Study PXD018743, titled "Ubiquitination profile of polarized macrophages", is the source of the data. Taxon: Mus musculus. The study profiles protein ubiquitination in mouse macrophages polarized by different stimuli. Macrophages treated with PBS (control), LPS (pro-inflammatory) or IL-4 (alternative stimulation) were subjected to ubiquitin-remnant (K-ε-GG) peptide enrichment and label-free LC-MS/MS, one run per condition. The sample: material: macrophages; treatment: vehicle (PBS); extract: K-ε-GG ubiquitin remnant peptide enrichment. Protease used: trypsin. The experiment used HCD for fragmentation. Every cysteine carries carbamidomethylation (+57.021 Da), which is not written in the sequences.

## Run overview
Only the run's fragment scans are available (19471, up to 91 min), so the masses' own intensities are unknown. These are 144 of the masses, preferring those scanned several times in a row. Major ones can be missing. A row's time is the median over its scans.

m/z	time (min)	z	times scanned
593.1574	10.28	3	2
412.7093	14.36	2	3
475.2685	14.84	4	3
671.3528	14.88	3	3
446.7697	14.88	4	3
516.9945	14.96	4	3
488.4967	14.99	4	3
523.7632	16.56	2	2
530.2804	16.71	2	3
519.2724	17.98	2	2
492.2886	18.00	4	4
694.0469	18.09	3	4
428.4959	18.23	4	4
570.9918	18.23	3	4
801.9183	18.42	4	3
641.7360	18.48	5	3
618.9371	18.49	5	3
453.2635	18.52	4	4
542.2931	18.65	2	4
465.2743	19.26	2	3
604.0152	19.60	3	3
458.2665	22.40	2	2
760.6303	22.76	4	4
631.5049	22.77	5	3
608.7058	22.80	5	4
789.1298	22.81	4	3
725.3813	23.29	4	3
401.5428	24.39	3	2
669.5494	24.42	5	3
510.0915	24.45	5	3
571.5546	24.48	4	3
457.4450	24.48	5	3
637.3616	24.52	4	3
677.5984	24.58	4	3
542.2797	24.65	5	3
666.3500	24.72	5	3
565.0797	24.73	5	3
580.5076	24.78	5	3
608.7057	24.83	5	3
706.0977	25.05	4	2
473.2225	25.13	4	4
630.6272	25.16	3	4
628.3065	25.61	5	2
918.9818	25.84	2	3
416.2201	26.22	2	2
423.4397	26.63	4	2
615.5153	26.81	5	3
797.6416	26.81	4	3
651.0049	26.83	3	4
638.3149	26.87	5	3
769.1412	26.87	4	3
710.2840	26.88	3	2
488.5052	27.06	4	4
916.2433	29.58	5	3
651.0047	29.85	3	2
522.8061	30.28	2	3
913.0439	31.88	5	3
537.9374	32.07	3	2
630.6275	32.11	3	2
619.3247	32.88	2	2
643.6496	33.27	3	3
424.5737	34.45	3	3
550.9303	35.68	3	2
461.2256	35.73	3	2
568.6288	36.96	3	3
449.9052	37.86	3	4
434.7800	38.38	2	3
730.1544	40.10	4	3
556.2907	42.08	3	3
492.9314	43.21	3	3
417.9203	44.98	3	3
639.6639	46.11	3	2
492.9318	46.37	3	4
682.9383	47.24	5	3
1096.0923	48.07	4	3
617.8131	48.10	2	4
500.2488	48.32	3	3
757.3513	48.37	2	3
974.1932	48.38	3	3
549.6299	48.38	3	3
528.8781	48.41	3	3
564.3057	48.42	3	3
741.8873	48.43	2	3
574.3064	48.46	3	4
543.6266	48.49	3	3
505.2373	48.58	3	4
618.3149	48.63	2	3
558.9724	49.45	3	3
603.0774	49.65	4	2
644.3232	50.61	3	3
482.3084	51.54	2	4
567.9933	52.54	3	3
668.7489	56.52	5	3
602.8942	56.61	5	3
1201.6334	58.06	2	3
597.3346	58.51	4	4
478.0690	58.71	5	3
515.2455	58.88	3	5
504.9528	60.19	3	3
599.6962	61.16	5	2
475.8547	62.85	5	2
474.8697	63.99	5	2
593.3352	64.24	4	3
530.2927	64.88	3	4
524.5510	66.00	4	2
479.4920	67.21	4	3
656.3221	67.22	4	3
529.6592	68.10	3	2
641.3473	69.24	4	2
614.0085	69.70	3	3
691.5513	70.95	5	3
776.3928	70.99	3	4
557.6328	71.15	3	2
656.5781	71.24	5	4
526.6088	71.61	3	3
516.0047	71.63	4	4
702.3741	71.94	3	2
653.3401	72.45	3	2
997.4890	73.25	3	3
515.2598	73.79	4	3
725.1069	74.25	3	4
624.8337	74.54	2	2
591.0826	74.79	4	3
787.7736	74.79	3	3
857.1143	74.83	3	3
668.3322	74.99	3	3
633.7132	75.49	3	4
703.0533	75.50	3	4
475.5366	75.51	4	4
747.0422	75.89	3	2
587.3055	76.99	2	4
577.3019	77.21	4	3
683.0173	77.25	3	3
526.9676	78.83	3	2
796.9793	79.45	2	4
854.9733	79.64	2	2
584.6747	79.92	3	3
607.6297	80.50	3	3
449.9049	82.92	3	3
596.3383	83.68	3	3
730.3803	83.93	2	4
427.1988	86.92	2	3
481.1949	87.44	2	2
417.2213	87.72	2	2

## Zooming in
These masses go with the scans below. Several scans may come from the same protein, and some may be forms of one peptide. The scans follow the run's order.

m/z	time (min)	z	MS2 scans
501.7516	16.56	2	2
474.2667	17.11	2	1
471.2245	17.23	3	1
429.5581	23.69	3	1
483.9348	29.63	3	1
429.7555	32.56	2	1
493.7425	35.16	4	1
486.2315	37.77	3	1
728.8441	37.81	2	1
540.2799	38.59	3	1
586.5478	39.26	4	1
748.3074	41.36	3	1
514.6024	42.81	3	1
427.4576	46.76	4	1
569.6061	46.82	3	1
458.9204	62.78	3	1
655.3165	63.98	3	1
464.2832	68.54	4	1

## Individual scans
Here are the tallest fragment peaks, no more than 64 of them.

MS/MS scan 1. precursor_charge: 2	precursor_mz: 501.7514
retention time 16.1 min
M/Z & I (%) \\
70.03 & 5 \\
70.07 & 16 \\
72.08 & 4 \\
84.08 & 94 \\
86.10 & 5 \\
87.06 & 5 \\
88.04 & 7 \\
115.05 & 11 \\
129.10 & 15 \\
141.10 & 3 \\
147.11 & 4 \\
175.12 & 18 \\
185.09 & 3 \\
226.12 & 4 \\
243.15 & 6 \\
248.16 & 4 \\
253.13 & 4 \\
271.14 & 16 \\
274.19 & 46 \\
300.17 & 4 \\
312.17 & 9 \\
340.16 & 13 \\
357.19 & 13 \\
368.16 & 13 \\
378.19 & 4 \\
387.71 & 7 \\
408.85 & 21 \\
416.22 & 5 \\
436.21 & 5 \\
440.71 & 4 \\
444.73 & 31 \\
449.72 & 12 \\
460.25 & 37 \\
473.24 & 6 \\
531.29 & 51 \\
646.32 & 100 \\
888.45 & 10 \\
Putative peptide: NK[+114.0429]DAGEVR 0.99
Assigned peaks: 72.08 is imm. V; 87.06 is a1; 88.04 is imm. D; 175.12 is y1; 274.19 is y2; 340.16 is b2-17; 357.19 is b2; 444.73 is y7^2; 460.25 is y4; 531.29 is y5; 646.32 is y6; 888.45 is y7

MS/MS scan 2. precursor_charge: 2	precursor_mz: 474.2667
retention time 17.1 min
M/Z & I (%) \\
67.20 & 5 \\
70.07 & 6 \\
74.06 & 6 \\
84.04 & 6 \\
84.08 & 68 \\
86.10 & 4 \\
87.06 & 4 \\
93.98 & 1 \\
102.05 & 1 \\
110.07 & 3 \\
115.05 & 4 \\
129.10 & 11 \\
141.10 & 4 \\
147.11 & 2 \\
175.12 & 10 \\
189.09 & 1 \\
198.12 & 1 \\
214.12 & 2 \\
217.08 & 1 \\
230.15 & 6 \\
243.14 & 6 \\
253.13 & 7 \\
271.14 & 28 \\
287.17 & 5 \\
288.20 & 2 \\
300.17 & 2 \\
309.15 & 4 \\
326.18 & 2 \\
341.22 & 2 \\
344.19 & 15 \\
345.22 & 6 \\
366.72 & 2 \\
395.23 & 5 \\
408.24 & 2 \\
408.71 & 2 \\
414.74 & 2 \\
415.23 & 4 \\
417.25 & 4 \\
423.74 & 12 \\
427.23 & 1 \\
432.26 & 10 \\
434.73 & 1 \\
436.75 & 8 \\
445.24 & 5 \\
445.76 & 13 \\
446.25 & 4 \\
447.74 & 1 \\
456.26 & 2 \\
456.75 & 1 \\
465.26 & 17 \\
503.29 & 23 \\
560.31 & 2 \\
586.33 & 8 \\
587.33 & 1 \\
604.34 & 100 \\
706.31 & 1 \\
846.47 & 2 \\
Putative peptide: TK[+114.0429]TASGIR 0.99
Assigned peaks: 74.06 is a1; 86.10 is imm. L/I; 175.12 is y1; 243.14 is y5-18^2; 288.20 is y2; 326.18 is b2-18; 344.19 is b2; 345.22 is y3; 414.74 is y7-18^2; 415.23 is y4-17; 417.25 is a3; 423.74 is y7^2; 427.23 is b3-18; 432.26 is y4; 445.24 is b3; 465.26 is precursor-18^2; 503.29 is y5; 586.33 is y6-18; 604.34 is y6; 846.47 is y7

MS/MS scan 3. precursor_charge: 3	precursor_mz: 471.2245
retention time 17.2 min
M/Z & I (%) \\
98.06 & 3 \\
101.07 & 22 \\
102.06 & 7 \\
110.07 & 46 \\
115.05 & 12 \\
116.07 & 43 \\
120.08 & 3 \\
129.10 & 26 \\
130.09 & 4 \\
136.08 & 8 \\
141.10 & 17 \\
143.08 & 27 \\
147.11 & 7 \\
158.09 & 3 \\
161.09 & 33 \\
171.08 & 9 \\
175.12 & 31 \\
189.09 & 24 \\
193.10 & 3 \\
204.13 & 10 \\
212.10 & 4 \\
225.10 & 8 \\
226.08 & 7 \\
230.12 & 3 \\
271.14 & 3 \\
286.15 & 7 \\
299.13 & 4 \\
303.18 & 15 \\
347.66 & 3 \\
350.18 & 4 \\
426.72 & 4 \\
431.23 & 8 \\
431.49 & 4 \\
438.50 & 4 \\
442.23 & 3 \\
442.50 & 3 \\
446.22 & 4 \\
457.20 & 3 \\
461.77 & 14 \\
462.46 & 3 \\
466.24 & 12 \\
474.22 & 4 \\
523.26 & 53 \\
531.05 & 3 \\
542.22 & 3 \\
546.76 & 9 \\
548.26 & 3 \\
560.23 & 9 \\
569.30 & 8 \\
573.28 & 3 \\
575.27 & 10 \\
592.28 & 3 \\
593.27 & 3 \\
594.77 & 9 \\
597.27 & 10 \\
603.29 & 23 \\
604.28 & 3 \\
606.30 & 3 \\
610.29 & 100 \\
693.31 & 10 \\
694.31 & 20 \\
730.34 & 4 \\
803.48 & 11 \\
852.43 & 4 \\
Putative peptide: STQNEK[+114.0429]SGYQR 0.99
Assigned peaks: 101.07 is imm. Q; 102.06 is imm. E; 136.08 is imm. Y; 158.09 is y1-17; 161.09 is a2; 171.08 is b2-18; 175.12 is y1; 189.09 is b2; 212.10 is int TQ-18; 230.12 is int TQ; 286.15 is y2-17; 299.13 is b3-18; 303.18 is y2; 426.72 is y6^2; 466.24 is y3; 523.26 is y4; 542.22 is b5-18; 548.26 is y8^2; 560.23 is b5; 592.28 is y5-18; 593.27 is y5-17; 603.29 is y9-18^2; 610.29 is y5; 852.43 is y6

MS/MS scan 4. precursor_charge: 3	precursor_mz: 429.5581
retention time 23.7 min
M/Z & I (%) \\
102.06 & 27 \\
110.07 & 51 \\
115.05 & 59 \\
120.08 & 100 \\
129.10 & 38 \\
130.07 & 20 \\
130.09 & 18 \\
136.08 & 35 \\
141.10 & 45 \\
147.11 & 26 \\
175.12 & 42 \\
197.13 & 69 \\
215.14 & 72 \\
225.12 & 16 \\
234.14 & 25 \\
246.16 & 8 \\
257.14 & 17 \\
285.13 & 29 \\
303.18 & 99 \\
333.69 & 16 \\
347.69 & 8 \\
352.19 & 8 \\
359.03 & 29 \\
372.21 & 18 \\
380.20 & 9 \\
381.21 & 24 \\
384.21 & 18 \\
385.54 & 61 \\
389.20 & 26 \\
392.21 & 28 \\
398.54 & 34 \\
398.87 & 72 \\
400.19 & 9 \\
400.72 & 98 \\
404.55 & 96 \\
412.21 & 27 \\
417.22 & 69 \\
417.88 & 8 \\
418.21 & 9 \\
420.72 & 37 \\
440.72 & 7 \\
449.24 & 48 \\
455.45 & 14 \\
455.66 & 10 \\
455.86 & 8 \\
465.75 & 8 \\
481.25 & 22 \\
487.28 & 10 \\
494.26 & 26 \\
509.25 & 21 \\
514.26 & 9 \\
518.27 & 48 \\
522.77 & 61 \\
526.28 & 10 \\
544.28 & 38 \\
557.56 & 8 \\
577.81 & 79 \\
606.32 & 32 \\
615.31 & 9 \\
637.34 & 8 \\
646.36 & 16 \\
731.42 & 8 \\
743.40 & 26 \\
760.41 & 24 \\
Putative peptide: ELFHK[+114.0429]TNGAR 0.99
Assigned peaks: 102.06 is a1; 110.07 is imm. H; 120.08 is imm. F; 175.12 is y1; 215.14 is a2; 225.12 is b2-18; 246.16 is y2; 303.18 is y3; 400.19 is y4-17; 417.22 is y4; 440.72 is y7-17^2; 449.24 is y7^2; 481.25 is int HK[+114.0429]T; 509.25 is b4-18; 514.26 is y8-17^2; 518.27 is y5; 522.77 is y8^2; 760.41 is y6

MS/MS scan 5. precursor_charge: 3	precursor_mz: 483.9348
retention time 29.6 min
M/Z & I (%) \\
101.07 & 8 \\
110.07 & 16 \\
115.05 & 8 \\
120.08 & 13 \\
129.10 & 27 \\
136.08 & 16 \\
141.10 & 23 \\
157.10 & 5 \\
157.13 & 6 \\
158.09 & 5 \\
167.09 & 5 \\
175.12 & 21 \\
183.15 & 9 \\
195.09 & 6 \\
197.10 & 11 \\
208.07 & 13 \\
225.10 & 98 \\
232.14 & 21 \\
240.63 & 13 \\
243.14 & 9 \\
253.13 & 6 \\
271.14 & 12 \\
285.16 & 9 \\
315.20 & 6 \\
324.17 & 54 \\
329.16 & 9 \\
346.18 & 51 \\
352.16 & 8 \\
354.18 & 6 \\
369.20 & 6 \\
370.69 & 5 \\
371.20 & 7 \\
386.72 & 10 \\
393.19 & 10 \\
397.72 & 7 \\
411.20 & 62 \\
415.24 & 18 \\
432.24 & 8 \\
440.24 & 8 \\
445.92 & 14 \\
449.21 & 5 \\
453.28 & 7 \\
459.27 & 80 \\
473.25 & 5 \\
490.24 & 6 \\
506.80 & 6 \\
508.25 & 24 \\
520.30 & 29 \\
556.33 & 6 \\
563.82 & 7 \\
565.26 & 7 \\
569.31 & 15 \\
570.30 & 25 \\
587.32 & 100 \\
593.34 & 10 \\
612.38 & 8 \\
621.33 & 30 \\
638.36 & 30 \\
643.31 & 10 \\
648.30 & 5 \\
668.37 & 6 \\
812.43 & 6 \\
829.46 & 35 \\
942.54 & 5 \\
Putative peptide: SHVSPIK[+114.0429]QLNGR 0.99
Assigned peaks: 101.07 is imm. Q; 110.07 is imm. H; 158.09 is y1-17; 175.12 is y1; 197.10 is a2; 225.10 is b2; 232.14 is y2; 324.17 is b3; 329.16 is y3-17; 346.18 is y3; 371.20 is int K[+114.0429]Q; 393.19 is b4-18; 411.20 is b4; 415.24 is y6^2; 432.24 is b7^2; 453.28 is int PIK[+114.0429]; 459.27 is y4; 490.24 is b5-18; 508.25 is b5; 520.30 is y8^2; 563.82 is y9^2; 570.30 is y5-17; 587.32 is y5; 593.34 is a6; 621.33 is b6; 812.43 is y6-17; 829.46 is y6; 942.54 is y7

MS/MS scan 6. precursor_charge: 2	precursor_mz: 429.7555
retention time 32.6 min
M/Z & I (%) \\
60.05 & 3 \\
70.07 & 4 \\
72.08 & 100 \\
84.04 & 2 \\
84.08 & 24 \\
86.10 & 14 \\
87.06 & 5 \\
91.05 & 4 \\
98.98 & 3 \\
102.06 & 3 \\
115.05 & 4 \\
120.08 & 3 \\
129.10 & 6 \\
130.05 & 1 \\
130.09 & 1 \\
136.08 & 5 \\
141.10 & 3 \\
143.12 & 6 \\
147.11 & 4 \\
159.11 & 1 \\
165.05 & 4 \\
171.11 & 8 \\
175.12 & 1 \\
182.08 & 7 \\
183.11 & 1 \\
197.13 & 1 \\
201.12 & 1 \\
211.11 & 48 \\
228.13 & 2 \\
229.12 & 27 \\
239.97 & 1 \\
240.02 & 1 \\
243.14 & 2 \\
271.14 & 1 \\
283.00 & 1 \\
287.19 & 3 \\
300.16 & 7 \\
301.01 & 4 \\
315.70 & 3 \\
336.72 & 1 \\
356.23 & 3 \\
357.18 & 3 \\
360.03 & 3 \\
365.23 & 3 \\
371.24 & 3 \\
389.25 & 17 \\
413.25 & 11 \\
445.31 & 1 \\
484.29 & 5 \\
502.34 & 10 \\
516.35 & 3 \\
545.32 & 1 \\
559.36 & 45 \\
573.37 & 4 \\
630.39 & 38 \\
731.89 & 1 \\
Putative peptide: [+42.0106]-SVAGLK[+114.0429]K 0.99
Assigned peaks: 60.05 is imm. S; 72.08 is imm. V; 84.08 is imm. K-17; 86.10 is imm. L/I; 102.06 is a1; 129.10 is y1-18; 130.05 is b1; 130.09 is y1-17; 143.12 is int VA-28; 147.11 is y1; 171.11 is int VA; 201.12 is a2; 211.11 is b2-18; 228.13 is int VAG; 229.12 is b2; 300.16 is b3; 315.70 is y5^2; 356.23 is int LK[+114.0429]; 357.18 is b4; 365.23 is y6^2; 371.24 is y2-18; 389.25 is y2; 413.25 is int GLK[+114.0429]; 484.29 is int AGLK[+114.0429]; 502.34 is y3; 559.36 is y4; 630.39 is y5

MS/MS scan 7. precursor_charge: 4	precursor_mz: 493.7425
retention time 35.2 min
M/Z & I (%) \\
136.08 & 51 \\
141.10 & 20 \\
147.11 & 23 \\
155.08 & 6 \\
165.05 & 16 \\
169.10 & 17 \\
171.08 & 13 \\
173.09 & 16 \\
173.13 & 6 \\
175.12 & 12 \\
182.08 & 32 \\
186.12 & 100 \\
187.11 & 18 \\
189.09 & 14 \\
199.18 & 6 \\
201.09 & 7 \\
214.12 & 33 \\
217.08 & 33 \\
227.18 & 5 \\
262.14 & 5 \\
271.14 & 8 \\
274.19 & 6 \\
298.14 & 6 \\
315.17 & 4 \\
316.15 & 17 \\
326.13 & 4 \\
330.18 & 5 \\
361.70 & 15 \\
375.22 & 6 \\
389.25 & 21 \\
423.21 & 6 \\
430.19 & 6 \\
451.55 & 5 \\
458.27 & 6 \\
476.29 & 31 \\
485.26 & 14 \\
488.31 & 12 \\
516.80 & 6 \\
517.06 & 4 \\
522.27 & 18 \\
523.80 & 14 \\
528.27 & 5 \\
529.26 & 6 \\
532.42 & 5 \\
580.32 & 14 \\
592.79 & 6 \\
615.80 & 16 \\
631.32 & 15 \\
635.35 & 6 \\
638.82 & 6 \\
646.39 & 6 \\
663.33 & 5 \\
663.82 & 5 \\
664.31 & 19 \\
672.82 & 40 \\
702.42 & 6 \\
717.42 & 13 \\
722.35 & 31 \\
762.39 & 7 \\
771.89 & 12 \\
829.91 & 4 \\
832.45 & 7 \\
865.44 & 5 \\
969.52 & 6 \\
Putative peptide: NVTDVVNTCHDAGISK[+114.0429]K 0.98
Assigned peaks: 147.11 is y1; 186.12 is a2; 189.09 is int TD-28; 214.12 is b2; 217.08 is int TD; 298.14 is b3-17; 315.17 is b3; 316.15 is int VTD; 330.18 is int SK[+114.0429]; 389.25 is y2; 430.19 is b4; 458.27 is y3-18; 476.29 is y3; 485.26 is y8^2; 529.26 is b5; 615.80 is y10^2; 646.39 is y5; 663.82 is y11-18^2; 664.31 is y11-17^2; 672.82 is y11^2; 717.42 is y6; 722.35 is y12^2; 771.89 is y13^2; 832.45 is y7; 969.52 is y8

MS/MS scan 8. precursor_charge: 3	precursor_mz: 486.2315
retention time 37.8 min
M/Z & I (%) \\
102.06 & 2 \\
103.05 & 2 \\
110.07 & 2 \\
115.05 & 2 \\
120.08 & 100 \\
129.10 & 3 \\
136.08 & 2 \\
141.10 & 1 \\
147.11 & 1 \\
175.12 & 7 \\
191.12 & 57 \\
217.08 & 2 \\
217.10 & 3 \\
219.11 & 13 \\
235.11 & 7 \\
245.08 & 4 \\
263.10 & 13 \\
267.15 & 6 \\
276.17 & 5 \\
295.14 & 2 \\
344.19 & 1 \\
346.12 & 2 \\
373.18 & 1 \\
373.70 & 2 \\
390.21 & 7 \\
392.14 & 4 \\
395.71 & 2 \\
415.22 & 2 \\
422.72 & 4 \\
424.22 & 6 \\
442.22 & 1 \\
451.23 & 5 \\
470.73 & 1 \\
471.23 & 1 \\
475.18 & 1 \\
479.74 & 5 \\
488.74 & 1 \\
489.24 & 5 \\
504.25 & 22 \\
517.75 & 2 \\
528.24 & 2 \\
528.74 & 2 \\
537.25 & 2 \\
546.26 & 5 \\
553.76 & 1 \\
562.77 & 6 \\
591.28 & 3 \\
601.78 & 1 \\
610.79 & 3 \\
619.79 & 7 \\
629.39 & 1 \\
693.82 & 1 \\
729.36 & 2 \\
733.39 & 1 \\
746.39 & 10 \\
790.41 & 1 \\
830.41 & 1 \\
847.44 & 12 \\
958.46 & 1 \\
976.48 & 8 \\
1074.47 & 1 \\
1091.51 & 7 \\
Putative peptide: AFFDETK[+114.0429]NNTR 0.99
Assigned peaks: 102.06 is imm. E; 120.08 is imm. F; 175.12 is y1; 191.12 is a2; 219.11 is b2; 235.11 is int FD-28; 245.08 is int DE; 263.10 is int FD; 267.15 is int FF-28; 276.17 is y2; 295.14 is int FF; 344.19 is int TK[+114.0429]; 346.12 is int DET; 373.18 is y3-17; 373.70 is y5^2; 390.21 is y3; 392.14 is int FDE; 415.22 is y6-18^2; 424.22 is y6^2; 471.23 is int K[+114.0429]NN; 479.74 is y7-18^2; 488.74 is y7^2; 504.25 is y4; 537.25 is y8-18^2; 546.26 is y8^2; 610.79 is y9-18^2; 619.79 is y9^2; 729.36 is y5-17; 746.39 is y5; 830.41 is y6-17; 847.44 is y6; 958.46 is y7-18; 976.48 is y7; 1091.51 is y8

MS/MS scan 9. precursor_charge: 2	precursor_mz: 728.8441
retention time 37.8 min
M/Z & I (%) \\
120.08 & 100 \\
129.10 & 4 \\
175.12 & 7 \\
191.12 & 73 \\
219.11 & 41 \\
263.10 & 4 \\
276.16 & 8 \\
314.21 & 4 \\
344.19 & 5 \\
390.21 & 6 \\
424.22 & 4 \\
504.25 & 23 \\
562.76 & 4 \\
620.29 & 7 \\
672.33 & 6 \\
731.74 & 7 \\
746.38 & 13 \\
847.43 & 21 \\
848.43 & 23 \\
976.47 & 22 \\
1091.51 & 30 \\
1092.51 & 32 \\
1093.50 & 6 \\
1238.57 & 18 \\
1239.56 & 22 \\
Same neutral mass as scan 8, in a different charge state and at about the same time. The peaks in common include that scan's y2, y3, y4, y5, y6, y6^2, y7 and y8.
Putative peptide: AFFDETK[+114.0429]NNTR 0.99
Assigned peaks: 120.08 is imm. F; 175.12 is y1; 191.12 is a2; 219.11 is b2; 263.10 is int FD; 276.16 is y2; 344.19 is int TK[+114.0429]; 390.21 is y3; 424.22 is y6^2; 504.25 is y4; 746.38 is y5; 847.43 is y6; 976.47 is y7; 1091.51 is y8; 1092.51 is y8 isotope; 1238.57 is y9

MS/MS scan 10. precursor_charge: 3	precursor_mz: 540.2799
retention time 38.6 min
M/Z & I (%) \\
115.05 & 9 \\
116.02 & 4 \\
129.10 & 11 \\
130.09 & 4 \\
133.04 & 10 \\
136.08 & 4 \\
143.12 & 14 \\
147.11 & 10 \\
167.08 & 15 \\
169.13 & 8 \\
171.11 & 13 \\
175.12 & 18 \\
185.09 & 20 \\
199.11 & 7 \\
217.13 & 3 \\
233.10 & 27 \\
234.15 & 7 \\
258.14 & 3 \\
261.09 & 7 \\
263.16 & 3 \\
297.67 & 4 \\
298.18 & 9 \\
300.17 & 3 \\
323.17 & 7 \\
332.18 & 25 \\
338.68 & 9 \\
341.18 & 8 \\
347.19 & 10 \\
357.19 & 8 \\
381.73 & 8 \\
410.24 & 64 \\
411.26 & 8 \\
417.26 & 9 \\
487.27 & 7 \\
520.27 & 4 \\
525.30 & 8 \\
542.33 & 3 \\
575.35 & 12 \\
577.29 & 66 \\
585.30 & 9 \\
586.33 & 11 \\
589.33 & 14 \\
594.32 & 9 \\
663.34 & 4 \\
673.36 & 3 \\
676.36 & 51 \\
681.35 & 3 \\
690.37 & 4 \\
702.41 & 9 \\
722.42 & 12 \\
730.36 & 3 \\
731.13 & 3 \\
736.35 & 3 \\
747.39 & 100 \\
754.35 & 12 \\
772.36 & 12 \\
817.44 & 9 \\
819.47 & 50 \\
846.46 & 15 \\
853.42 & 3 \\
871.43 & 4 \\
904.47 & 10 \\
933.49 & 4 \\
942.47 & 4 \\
Putative peptide: TPVLNCSVAVCK[+114.0429]R isolated at M+1 0.99
Assigned peaks: 133.04 is imm. C(cam); 171.11 is a2; 175.12 is y1; 199.11 is b2; 258.14 is int SVA; 298.18 is b3; 338.68 is y4^2; 411.26 is b4; 417.26 is y2; 525.30 is b5; 577.29 is y3; 676.36 is y4; 730.36 is y5-17; 747.39 is y5; 754.35 is b7-18; 772.36 is b7; 846.46 is y6; 853.42 is b8-18; 871.43 is b8; 933.49 is y7; 942.47 is b9

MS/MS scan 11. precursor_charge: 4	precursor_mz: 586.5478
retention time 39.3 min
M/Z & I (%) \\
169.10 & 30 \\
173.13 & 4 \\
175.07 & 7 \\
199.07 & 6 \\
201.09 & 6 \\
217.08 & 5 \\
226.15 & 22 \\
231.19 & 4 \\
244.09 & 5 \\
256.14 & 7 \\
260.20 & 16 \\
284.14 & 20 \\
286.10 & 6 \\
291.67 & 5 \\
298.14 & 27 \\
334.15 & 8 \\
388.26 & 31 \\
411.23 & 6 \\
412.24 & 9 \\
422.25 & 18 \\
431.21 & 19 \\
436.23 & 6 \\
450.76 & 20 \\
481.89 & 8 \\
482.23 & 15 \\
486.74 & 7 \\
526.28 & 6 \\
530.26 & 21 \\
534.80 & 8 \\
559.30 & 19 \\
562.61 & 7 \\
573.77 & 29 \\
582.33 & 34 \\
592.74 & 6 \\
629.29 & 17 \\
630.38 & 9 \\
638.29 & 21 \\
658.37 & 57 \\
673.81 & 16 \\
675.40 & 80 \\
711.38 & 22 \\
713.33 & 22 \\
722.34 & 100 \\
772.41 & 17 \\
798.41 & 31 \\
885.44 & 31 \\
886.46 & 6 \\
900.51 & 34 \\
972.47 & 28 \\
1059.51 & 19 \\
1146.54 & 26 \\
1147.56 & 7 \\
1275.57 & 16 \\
Putative peptide: KPWFVK[+114.0429]PAESSSSSEGHGALK 0.99
Assigned peaks: 169.10 is int PA; 175.07 is int SS; 199.07 is int ES-18; 201.09 is int AE; 217.08 is int ES; 226.15 is b2; 256.14 is int PW-28; 260.20 is y2; 284.14 is int PW; 291.67 is y6^2; 298.14 is int PAE; 334.15 is int WF; 388.26 is y4; 412.24 is b3; 431.21 is int PWF; 450.76 is b6^2; 481.89 is y15^3; 486.74 is y10^2; 530.26 is y11^2; 534.80 is b8^2; 559.30 is b4; 562.61 is y16^3; 573.77 is y12^2; 582.33 is y6; 629.29 is y13-18^2; 630.38 is a5; 638.29 is y13^2; 658.37 is b5; 673.81 is y14^2; 711.38 is y7; 713.33 is y15-18^2; 722.34 is y15^2; 772.41 is int PWFVK[+114.0429]; 798.41 is y8; 885.44 is y9; 900.51 is b6; 972.47 is y10; 1059.51 is y11; 1146.54 is y12; 1275.57 is y13

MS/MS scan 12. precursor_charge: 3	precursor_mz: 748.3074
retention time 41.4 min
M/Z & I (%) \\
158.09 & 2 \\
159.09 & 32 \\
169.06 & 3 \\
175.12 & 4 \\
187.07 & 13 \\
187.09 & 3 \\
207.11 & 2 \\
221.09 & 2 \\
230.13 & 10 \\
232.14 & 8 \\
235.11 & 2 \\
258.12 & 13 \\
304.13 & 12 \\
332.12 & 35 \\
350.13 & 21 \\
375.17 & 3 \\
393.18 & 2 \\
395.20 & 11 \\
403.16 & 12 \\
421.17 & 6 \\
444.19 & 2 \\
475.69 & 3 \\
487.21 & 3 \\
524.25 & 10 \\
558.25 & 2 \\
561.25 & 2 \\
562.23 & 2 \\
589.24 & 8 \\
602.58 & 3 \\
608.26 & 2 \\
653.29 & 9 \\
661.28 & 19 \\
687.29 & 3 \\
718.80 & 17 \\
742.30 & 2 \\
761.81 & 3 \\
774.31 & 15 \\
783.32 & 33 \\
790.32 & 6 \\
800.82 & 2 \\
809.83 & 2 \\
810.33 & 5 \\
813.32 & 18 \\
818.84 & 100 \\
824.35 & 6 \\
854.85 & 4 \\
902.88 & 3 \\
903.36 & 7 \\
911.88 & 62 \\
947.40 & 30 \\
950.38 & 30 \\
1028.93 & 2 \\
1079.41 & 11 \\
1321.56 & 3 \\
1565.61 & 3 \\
Putative peptide: EGYAWAEDK[+114.0429]EHCEEYGR 0.99
Assigned peaks: 158.09 is y1-17; 159.09 is imm. W; 169.06 is b2-18; 175.12 is y1; 187.07 is b2; 207.11 is int YA-28; 221.09 is int GY; 230.13 is int AW-28; 232.14 is y2; 235.11 is int YA; 258.12 is int AW; 332.12 is b3-18; 350.13 is b3; 393.18 is a4; 395.20 is y3; 403.16 is b4-18; 421.17 is b4; 475.69 is y7^2; 487.21 is int EDK[+114.0429]; 524.25 is y4; 558.25 is int AEDK[+114.0429]; 589.24 is b5-18; 653.29 is y5; 661.28 is y9^2; 718.80 is y10^2; 742.30 is precursor-18^3; 774.31 is y11-18^2; 783.32 is y11^2; 809.83 is y12-18^2; 813.32 is y6; 818.84 is y12^2; 902.88 is y13-18^2; 903.36 is y13-17^2; 911.88 is y13^2; 947.40 is y14^2; 950.38 is y7; 1028.93 is y15^2; 1079.41 is y8; 1321.56 is y9

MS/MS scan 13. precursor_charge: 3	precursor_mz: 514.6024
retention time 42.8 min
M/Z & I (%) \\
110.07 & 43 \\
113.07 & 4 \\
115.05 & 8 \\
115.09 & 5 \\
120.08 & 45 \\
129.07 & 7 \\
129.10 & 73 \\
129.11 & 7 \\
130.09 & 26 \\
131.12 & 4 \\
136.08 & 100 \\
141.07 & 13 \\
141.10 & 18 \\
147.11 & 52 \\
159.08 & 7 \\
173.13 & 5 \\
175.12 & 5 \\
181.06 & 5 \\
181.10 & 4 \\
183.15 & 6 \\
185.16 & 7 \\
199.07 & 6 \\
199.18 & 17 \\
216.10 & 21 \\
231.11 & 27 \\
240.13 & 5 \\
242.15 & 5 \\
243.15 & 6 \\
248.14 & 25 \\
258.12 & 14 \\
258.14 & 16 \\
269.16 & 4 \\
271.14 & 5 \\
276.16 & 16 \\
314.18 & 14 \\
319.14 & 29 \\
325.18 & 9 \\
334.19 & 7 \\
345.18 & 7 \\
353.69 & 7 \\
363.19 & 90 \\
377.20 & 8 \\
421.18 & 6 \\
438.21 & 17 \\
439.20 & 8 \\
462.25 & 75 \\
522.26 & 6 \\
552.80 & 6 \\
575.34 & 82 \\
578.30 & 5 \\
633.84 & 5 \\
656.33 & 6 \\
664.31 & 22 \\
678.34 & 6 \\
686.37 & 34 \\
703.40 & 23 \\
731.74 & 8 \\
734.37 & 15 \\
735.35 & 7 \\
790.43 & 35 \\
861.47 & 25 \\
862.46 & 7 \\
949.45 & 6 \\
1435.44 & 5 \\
Putative peptide: QFYK[+114.0429]ASQLVSEK 0.99
Assigned peaks: 120.08 is imm. F; 129.10 is y1-18; 130.09 is y1-17; 136.08 is imm. Y; 141.07 is int AS-18; 147.11 is y1; 159.08 is int AS; 216.10 is int SQ; 242.15 is int QL; 248.14 is a2; 258.12 is b2-18; 258.14 is y2-18; 276.16 is y2; 314.18 is int K[+114.0429]A; 345.18 is y3-18; 363.19 is y3; 421.18 is b3-18; 439.20 is b3; 462.25 is y4; 575.34 is y5; 664.31 is b4-17; 686.37 is y6-17; 703.40 is y6; 734.37 is b5-18; 735.35 is b5-17; 790.43 is y7; 949.45 is b7-18

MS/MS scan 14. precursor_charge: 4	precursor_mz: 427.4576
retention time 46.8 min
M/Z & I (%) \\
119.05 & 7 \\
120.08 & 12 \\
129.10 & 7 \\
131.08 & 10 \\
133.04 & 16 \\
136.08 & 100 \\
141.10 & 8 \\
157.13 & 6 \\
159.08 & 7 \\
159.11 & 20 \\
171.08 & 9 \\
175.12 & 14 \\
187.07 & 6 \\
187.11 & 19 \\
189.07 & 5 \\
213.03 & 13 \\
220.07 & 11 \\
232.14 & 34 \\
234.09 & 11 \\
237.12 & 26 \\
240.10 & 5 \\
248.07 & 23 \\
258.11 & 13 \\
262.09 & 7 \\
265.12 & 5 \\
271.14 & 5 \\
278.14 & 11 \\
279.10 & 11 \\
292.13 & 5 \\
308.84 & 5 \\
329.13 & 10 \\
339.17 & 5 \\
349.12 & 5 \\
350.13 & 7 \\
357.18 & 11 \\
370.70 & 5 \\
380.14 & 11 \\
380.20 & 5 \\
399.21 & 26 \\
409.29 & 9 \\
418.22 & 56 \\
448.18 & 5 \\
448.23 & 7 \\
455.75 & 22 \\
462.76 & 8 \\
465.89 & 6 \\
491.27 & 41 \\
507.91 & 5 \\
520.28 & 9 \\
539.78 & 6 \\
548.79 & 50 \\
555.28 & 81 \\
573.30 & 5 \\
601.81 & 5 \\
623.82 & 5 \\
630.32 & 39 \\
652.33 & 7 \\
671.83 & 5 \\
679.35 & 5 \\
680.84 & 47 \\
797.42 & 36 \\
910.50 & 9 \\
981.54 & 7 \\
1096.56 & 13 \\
Putative peptide: VSCTYDALK[+114.0429]HWGR 0.99
Assigned peaks: 133.04 is imm. C(cam); 136.08 is imm. Y; 159.08 is int DA-28; 159.11 is a2; 175.12 is y1; 187.07 is int DA; 187.11 is b2; 220.07 is int SC-28; 232.14 is y2; 234.09 is int CT-28; 237.12 is int TY-28; 248.07 is int SC; 262.09 is int CT; 265.12 is int TY; 278.14 is y4^2; 279.10 is int YD; 329.13 is b3-18; 349.12 is int SCT; 350.13 is int YDA; 380.14 is int TYD; 380.20 is int K[+114.0429]H; 399.21 is y5^2; 418.22 is y3; 455.75 is y6^2; 491.27 is y7^2; 539.78 is y8-18^2; 548.79 is y8^2; 555.28 is y4; 630.32 is y9^2; 671.83 is y10-18^2; 680.84 is y10^2; 797.42 is y5; 910.50 is y6; 981.54 is y7; 1096.56 is y8

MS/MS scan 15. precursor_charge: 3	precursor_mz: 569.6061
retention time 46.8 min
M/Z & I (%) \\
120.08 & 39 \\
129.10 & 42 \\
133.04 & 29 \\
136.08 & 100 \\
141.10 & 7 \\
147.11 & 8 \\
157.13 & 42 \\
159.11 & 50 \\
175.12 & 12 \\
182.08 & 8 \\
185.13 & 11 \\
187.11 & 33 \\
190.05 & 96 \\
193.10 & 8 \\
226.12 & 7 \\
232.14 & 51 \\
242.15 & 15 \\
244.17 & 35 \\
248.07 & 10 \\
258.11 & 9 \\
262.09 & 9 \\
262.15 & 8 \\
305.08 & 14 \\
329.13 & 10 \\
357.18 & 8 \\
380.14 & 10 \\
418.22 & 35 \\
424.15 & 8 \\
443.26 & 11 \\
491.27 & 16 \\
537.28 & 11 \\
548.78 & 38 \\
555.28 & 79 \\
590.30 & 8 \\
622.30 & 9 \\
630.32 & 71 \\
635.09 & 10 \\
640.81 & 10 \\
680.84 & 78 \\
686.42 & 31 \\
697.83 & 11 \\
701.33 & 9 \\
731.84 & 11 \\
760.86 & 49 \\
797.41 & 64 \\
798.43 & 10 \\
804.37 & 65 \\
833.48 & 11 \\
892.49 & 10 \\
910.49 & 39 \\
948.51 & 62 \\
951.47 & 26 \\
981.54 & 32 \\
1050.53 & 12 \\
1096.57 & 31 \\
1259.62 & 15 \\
The same neutral mass as scan 14, in a different charge state and at about the same time. Recurring here: that scan's y5, y6, y7, y7^2, y8, y8^2, y9^2 and y10^2.
Putative peptide: VSCTYDALK[+114.0429]HWGR 0.99
Assigned peaks: 133.04 is imm. C(cam); 136.08 is imm. Y; 157.13 is int AL-28; 159.11 is a2; 175.12 is y1; 185.13 is int AL; 187.11 is b2; 232.14 is y2; 248.07 is int SC; 262.09 is int CT; 329.13 is b3-18; 380.14 is int TYD; 418.22 is y3; 491.27 is y7^2; 548.78 is y8^2; 555.28 is y4; 630.32 is y9^2; 680.84 is y10^2; 760.86 is y11^2; 797.41 is y5; 804.37 is y12^2; 910.49 is y6; 981.54 is y7; 1096.57 is y8; 1259.62 is y9

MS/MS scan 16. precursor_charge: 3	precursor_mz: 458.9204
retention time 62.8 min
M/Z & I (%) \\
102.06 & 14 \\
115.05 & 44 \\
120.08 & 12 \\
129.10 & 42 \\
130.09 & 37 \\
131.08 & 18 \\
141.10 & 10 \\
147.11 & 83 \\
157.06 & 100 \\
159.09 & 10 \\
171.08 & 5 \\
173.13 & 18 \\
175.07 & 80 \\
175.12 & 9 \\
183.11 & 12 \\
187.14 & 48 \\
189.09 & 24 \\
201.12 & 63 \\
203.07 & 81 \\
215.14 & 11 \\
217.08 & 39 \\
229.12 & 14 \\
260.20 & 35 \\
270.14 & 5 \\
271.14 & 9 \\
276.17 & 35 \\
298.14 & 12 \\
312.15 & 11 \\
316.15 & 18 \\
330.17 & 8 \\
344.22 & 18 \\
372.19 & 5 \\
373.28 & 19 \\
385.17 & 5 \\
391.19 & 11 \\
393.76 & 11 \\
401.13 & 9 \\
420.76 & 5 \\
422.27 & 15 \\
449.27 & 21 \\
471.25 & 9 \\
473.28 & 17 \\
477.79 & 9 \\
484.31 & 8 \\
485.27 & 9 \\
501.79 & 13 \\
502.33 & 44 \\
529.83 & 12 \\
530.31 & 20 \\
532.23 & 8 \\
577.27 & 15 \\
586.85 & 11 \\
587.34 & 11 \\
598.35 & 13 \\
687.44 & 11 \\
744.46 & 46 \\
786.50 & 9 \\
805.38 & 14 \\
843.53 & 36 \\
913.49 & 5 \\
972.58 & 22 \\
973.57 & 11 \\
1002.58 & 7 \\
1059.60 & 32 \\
Putative peptide: SDLSEVK[+114.0429]ELLK 0.99
Assigned peaks: 102.06 is imm. E; 129.10 is y1-18; 130.09 is y1-17; 147.11 is y1; 173.13 is int LS-28; 175.07 is a2; 183.11 is int LS-18; 187.14 is y3^2; 189.09 is int SE-28; 201.12 is int LS; 203.07 is b2; 217.08 is int SE; 229.12 is int DL; 260.20 is y2; 298.14 is b3-18; 312.15 is int LSE-18; 316.15 is b3; 330.17 is int LSE; 372.19 is int K[+114.0429]E; 373.28 is y3; 385.17 is b4-18; 422.27 is y6^2; 471.25 is int EVK[+114.0429]; 477.79 is y7-18^2; 484.31 is y4-18; 485.27 is int K[+114.0429]EL; 502.33 is y4; 530.31 is y8^2; 532.23 is b5; 586.85 is y9^2; 587.34 is y9^2 isotope; 598.35 is int K[+114.0429]ELL; 744.46 is y5; 843.53 is y6; 972.58 is y7; 1059.60 is y8

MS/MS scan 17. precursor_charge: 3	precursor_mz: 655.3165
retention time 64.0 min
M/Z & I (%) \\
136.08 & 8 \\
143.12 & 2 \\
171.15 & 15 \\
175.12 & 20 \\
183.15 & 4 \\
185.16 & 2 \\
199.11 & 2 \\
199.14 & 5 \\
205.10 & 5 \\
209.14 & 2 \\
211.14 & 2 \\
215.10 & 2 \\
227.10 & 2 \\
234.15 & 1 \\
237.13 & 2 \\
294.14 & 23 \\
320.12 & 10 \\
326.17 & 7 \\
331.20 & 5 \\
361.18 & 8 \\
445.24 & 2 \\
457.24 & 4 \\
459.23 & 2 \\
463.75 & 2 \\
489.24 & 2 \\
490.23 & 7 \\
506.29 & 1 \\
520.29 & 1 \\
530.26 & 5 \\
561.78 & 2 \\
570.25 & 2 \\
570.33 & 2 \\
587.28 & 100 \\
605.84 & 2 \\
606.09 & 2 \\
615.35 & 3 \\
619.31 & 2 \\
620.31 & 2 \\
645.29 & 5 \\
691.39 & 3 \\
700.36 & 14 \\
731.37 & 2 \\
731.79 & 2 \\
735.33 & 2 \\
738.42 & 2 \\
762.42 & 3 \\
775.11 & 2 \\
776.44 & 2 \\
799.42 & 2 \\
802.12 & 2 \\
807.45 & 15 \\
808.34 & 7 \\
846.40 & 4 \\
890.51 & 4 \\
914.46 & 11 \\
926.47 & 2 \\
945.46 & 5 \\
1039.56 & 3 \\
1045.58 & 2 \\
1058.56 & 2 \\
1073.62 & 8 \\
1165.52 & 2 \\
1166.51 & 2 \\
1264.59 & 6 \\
Putative peptide: FGDPLDYK[+114.0429]DVIPEADR 0.99
Assigned peaks: 136.08 is imm. Y; 175.12 is y1; 183.15 is int PL-28; 199.11 is int PE-28; 205.10 is b2; 211.14 is int PL; 215.10 is int DV; 227.10 is int PE; 294.14 is y5^2; 320.12 is b3; 326.17 is int DPL; 361.18 is y3; 457.24 is int K[+114.0429]DV; 489.24 is int PLDY; 490.23 is y4; 530.26 is b5; 570.25 is y5-17; 570.33 is int K[+114.0429]DVI; 587.28 is y5; 645.29 is b6; 700.36 is y6; 731.37 is int PLDYK[+114.0429]; 799.42 is y7; 808.34 is b7; 846.40 is int PLDYK[+114.0429]D; 914.46 is y8; 1165.52 is b9; 1264.59 is b10

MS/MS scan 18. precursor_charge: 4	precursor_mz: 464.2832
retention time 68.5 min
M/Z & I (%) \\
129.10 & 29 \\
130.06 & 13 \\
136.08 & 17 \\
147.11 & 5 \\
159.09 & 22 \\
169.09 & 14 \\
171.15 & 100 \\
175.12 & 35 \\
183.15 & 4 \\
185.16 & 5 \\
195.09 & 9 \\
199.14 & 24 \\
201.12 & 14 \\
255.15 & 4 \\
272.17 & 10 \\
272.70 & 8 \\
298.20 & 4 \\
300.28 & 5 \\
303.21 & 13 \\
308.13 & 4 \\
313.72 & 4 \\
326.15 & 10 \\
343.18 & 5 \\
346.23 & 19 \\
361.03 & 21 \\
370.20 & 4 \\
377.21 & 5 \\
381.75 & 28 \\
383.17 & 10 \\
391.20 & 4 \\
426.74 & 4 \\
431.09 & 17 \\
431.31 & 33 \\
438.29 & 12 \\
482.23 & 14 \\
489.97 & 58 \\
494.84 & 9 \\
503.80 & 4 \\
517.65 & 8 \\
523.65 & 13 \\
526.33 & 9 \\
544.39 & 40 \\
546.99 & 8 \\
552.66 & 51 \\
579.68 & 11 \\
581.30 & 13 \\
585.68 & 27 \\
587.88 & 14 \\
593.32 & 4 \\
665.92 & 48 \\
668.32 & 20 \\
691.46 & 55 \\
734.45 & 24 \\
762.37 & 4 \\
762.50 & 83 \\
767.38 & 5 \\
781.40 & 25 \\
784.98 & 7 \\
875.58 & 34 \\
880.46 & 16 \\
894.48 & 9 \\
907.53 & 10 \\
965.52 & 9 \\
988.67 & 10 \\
Putative peptide: VVSTHGVWLLAFLKKR 0.99
Assigned peaks: 159.09 is imm. W; 171.15 is a2; 175.12 is y1; 195.09 is int HG; 199.14 is b2; 272.70 is y4^2; 303.21 is y2; 308.13 is int STH-18; 326.15 is int STH; 343.18 is int GVW; 346.23 is y5^2; 381.75 is y6^2; 383.17 is int STHG; 431.31 is y3; 438.29 is y7^2; 489.97 is y12^3; 494.84 is y8^2; 523.65 is y13^3; 544.39 is y4; 552.66 is y14^3; 581.30 is b6; 585.68 is y15^3; 587.88 is y9^2; 665.92 is y11^2; 691.46 is y5; 734.45 is y12^2; 762.50 is y6; 784.98 is y13^2; 875.58 is y7; 988.67 is y8

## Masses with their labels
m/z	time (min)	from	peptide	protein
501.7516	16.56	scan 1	NK[+114.0429]DAGEVR	Itgam
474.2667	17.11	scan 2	TK[+114.0429]TASGIR	Itgam
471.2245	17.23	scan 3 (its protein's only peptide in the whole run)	STQNEK[+114.0429]SGYQR	Virma (rests on one peptide)
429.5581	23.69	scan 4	ELFHK[+114.0429]TNGAR	Itgam
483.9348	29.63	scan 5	SHVSPIK[+114.0429]QLNGR	Itgam
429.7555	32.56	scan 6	[+42.0106]-SVAGLK[+114.0429]K	Sh3gl1 (or a close relative)
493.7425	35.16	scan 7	NVTDVVNTCHDAGISK[+114.0429]K	Rtcb
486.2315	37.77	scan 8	AFFDETK[+114.0429]NNTR	Itgam
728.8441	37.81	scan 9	AFFDETK[+114.0429]NNTR	Itgam
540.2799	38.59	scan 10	TPVLNCSVAVCK[+114.0429]R isolated at M+1	Itgam
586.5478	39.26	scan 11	KPWFVK[+114.0429]PAESSSSSEGHGALK	Itgam
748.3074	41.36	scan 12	EGYAWAEDK[+114.0429]EHCEEYGR	Rtcb
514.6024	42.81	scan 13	QFYK[+114.0429]ASQLVSEK	Sh3gl1
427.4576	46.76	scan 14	VSCTYDALK[+114.0429]HWGR	Trem2 (or a close relative)
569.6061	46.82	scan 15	VSCTYDALK[+114.0429]HWGR	Trem2 (or a close relative)
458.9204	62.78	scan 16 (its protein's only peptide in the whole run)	SDLSEVK[+114.0429]ELLK	Nab1 (rests on one peptide)
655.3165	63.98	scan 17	FGDPLDYK[+114.0429]DVIPEADR	Itgam
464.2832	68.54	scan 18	VVSTHGVWLLAFLKKR	Trem2 (or a close relative)

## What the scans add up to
- Scans 1, 2, 4, 5, 8, 9, 10, 11 and 17: 8 peptides of Integrin alpha-M (Itgam, P05555). These scans cover residues 213-232, 237-246, 262-277, 645-652, 689-699, 841-861 and 1018-1030 of its 1153 residues.
- Scans 6 and 13: 2 peptides of Endophilin-A2 (Sh3gl1, Q62419). These scans cover residues 2-20 of its 368 residues. 1 of the peptides could also come from a close relative.
- Scans 7 and 12: 2 peptides of RNA-splicing ligase RtcB homolog (Rtcb, Q99LF4). These scans cover residues 182-198 and 477-493 of its 505 residues.
- Scans 14, 15 and 18: 2 peptides of Isoform 2 of Triggering receptor expressed on myeloid cells 2 (Trem2, Q99NH8-2). These scans cover residues 34-46 and 63-78 of its 249 residues. Each could also come from a close relative.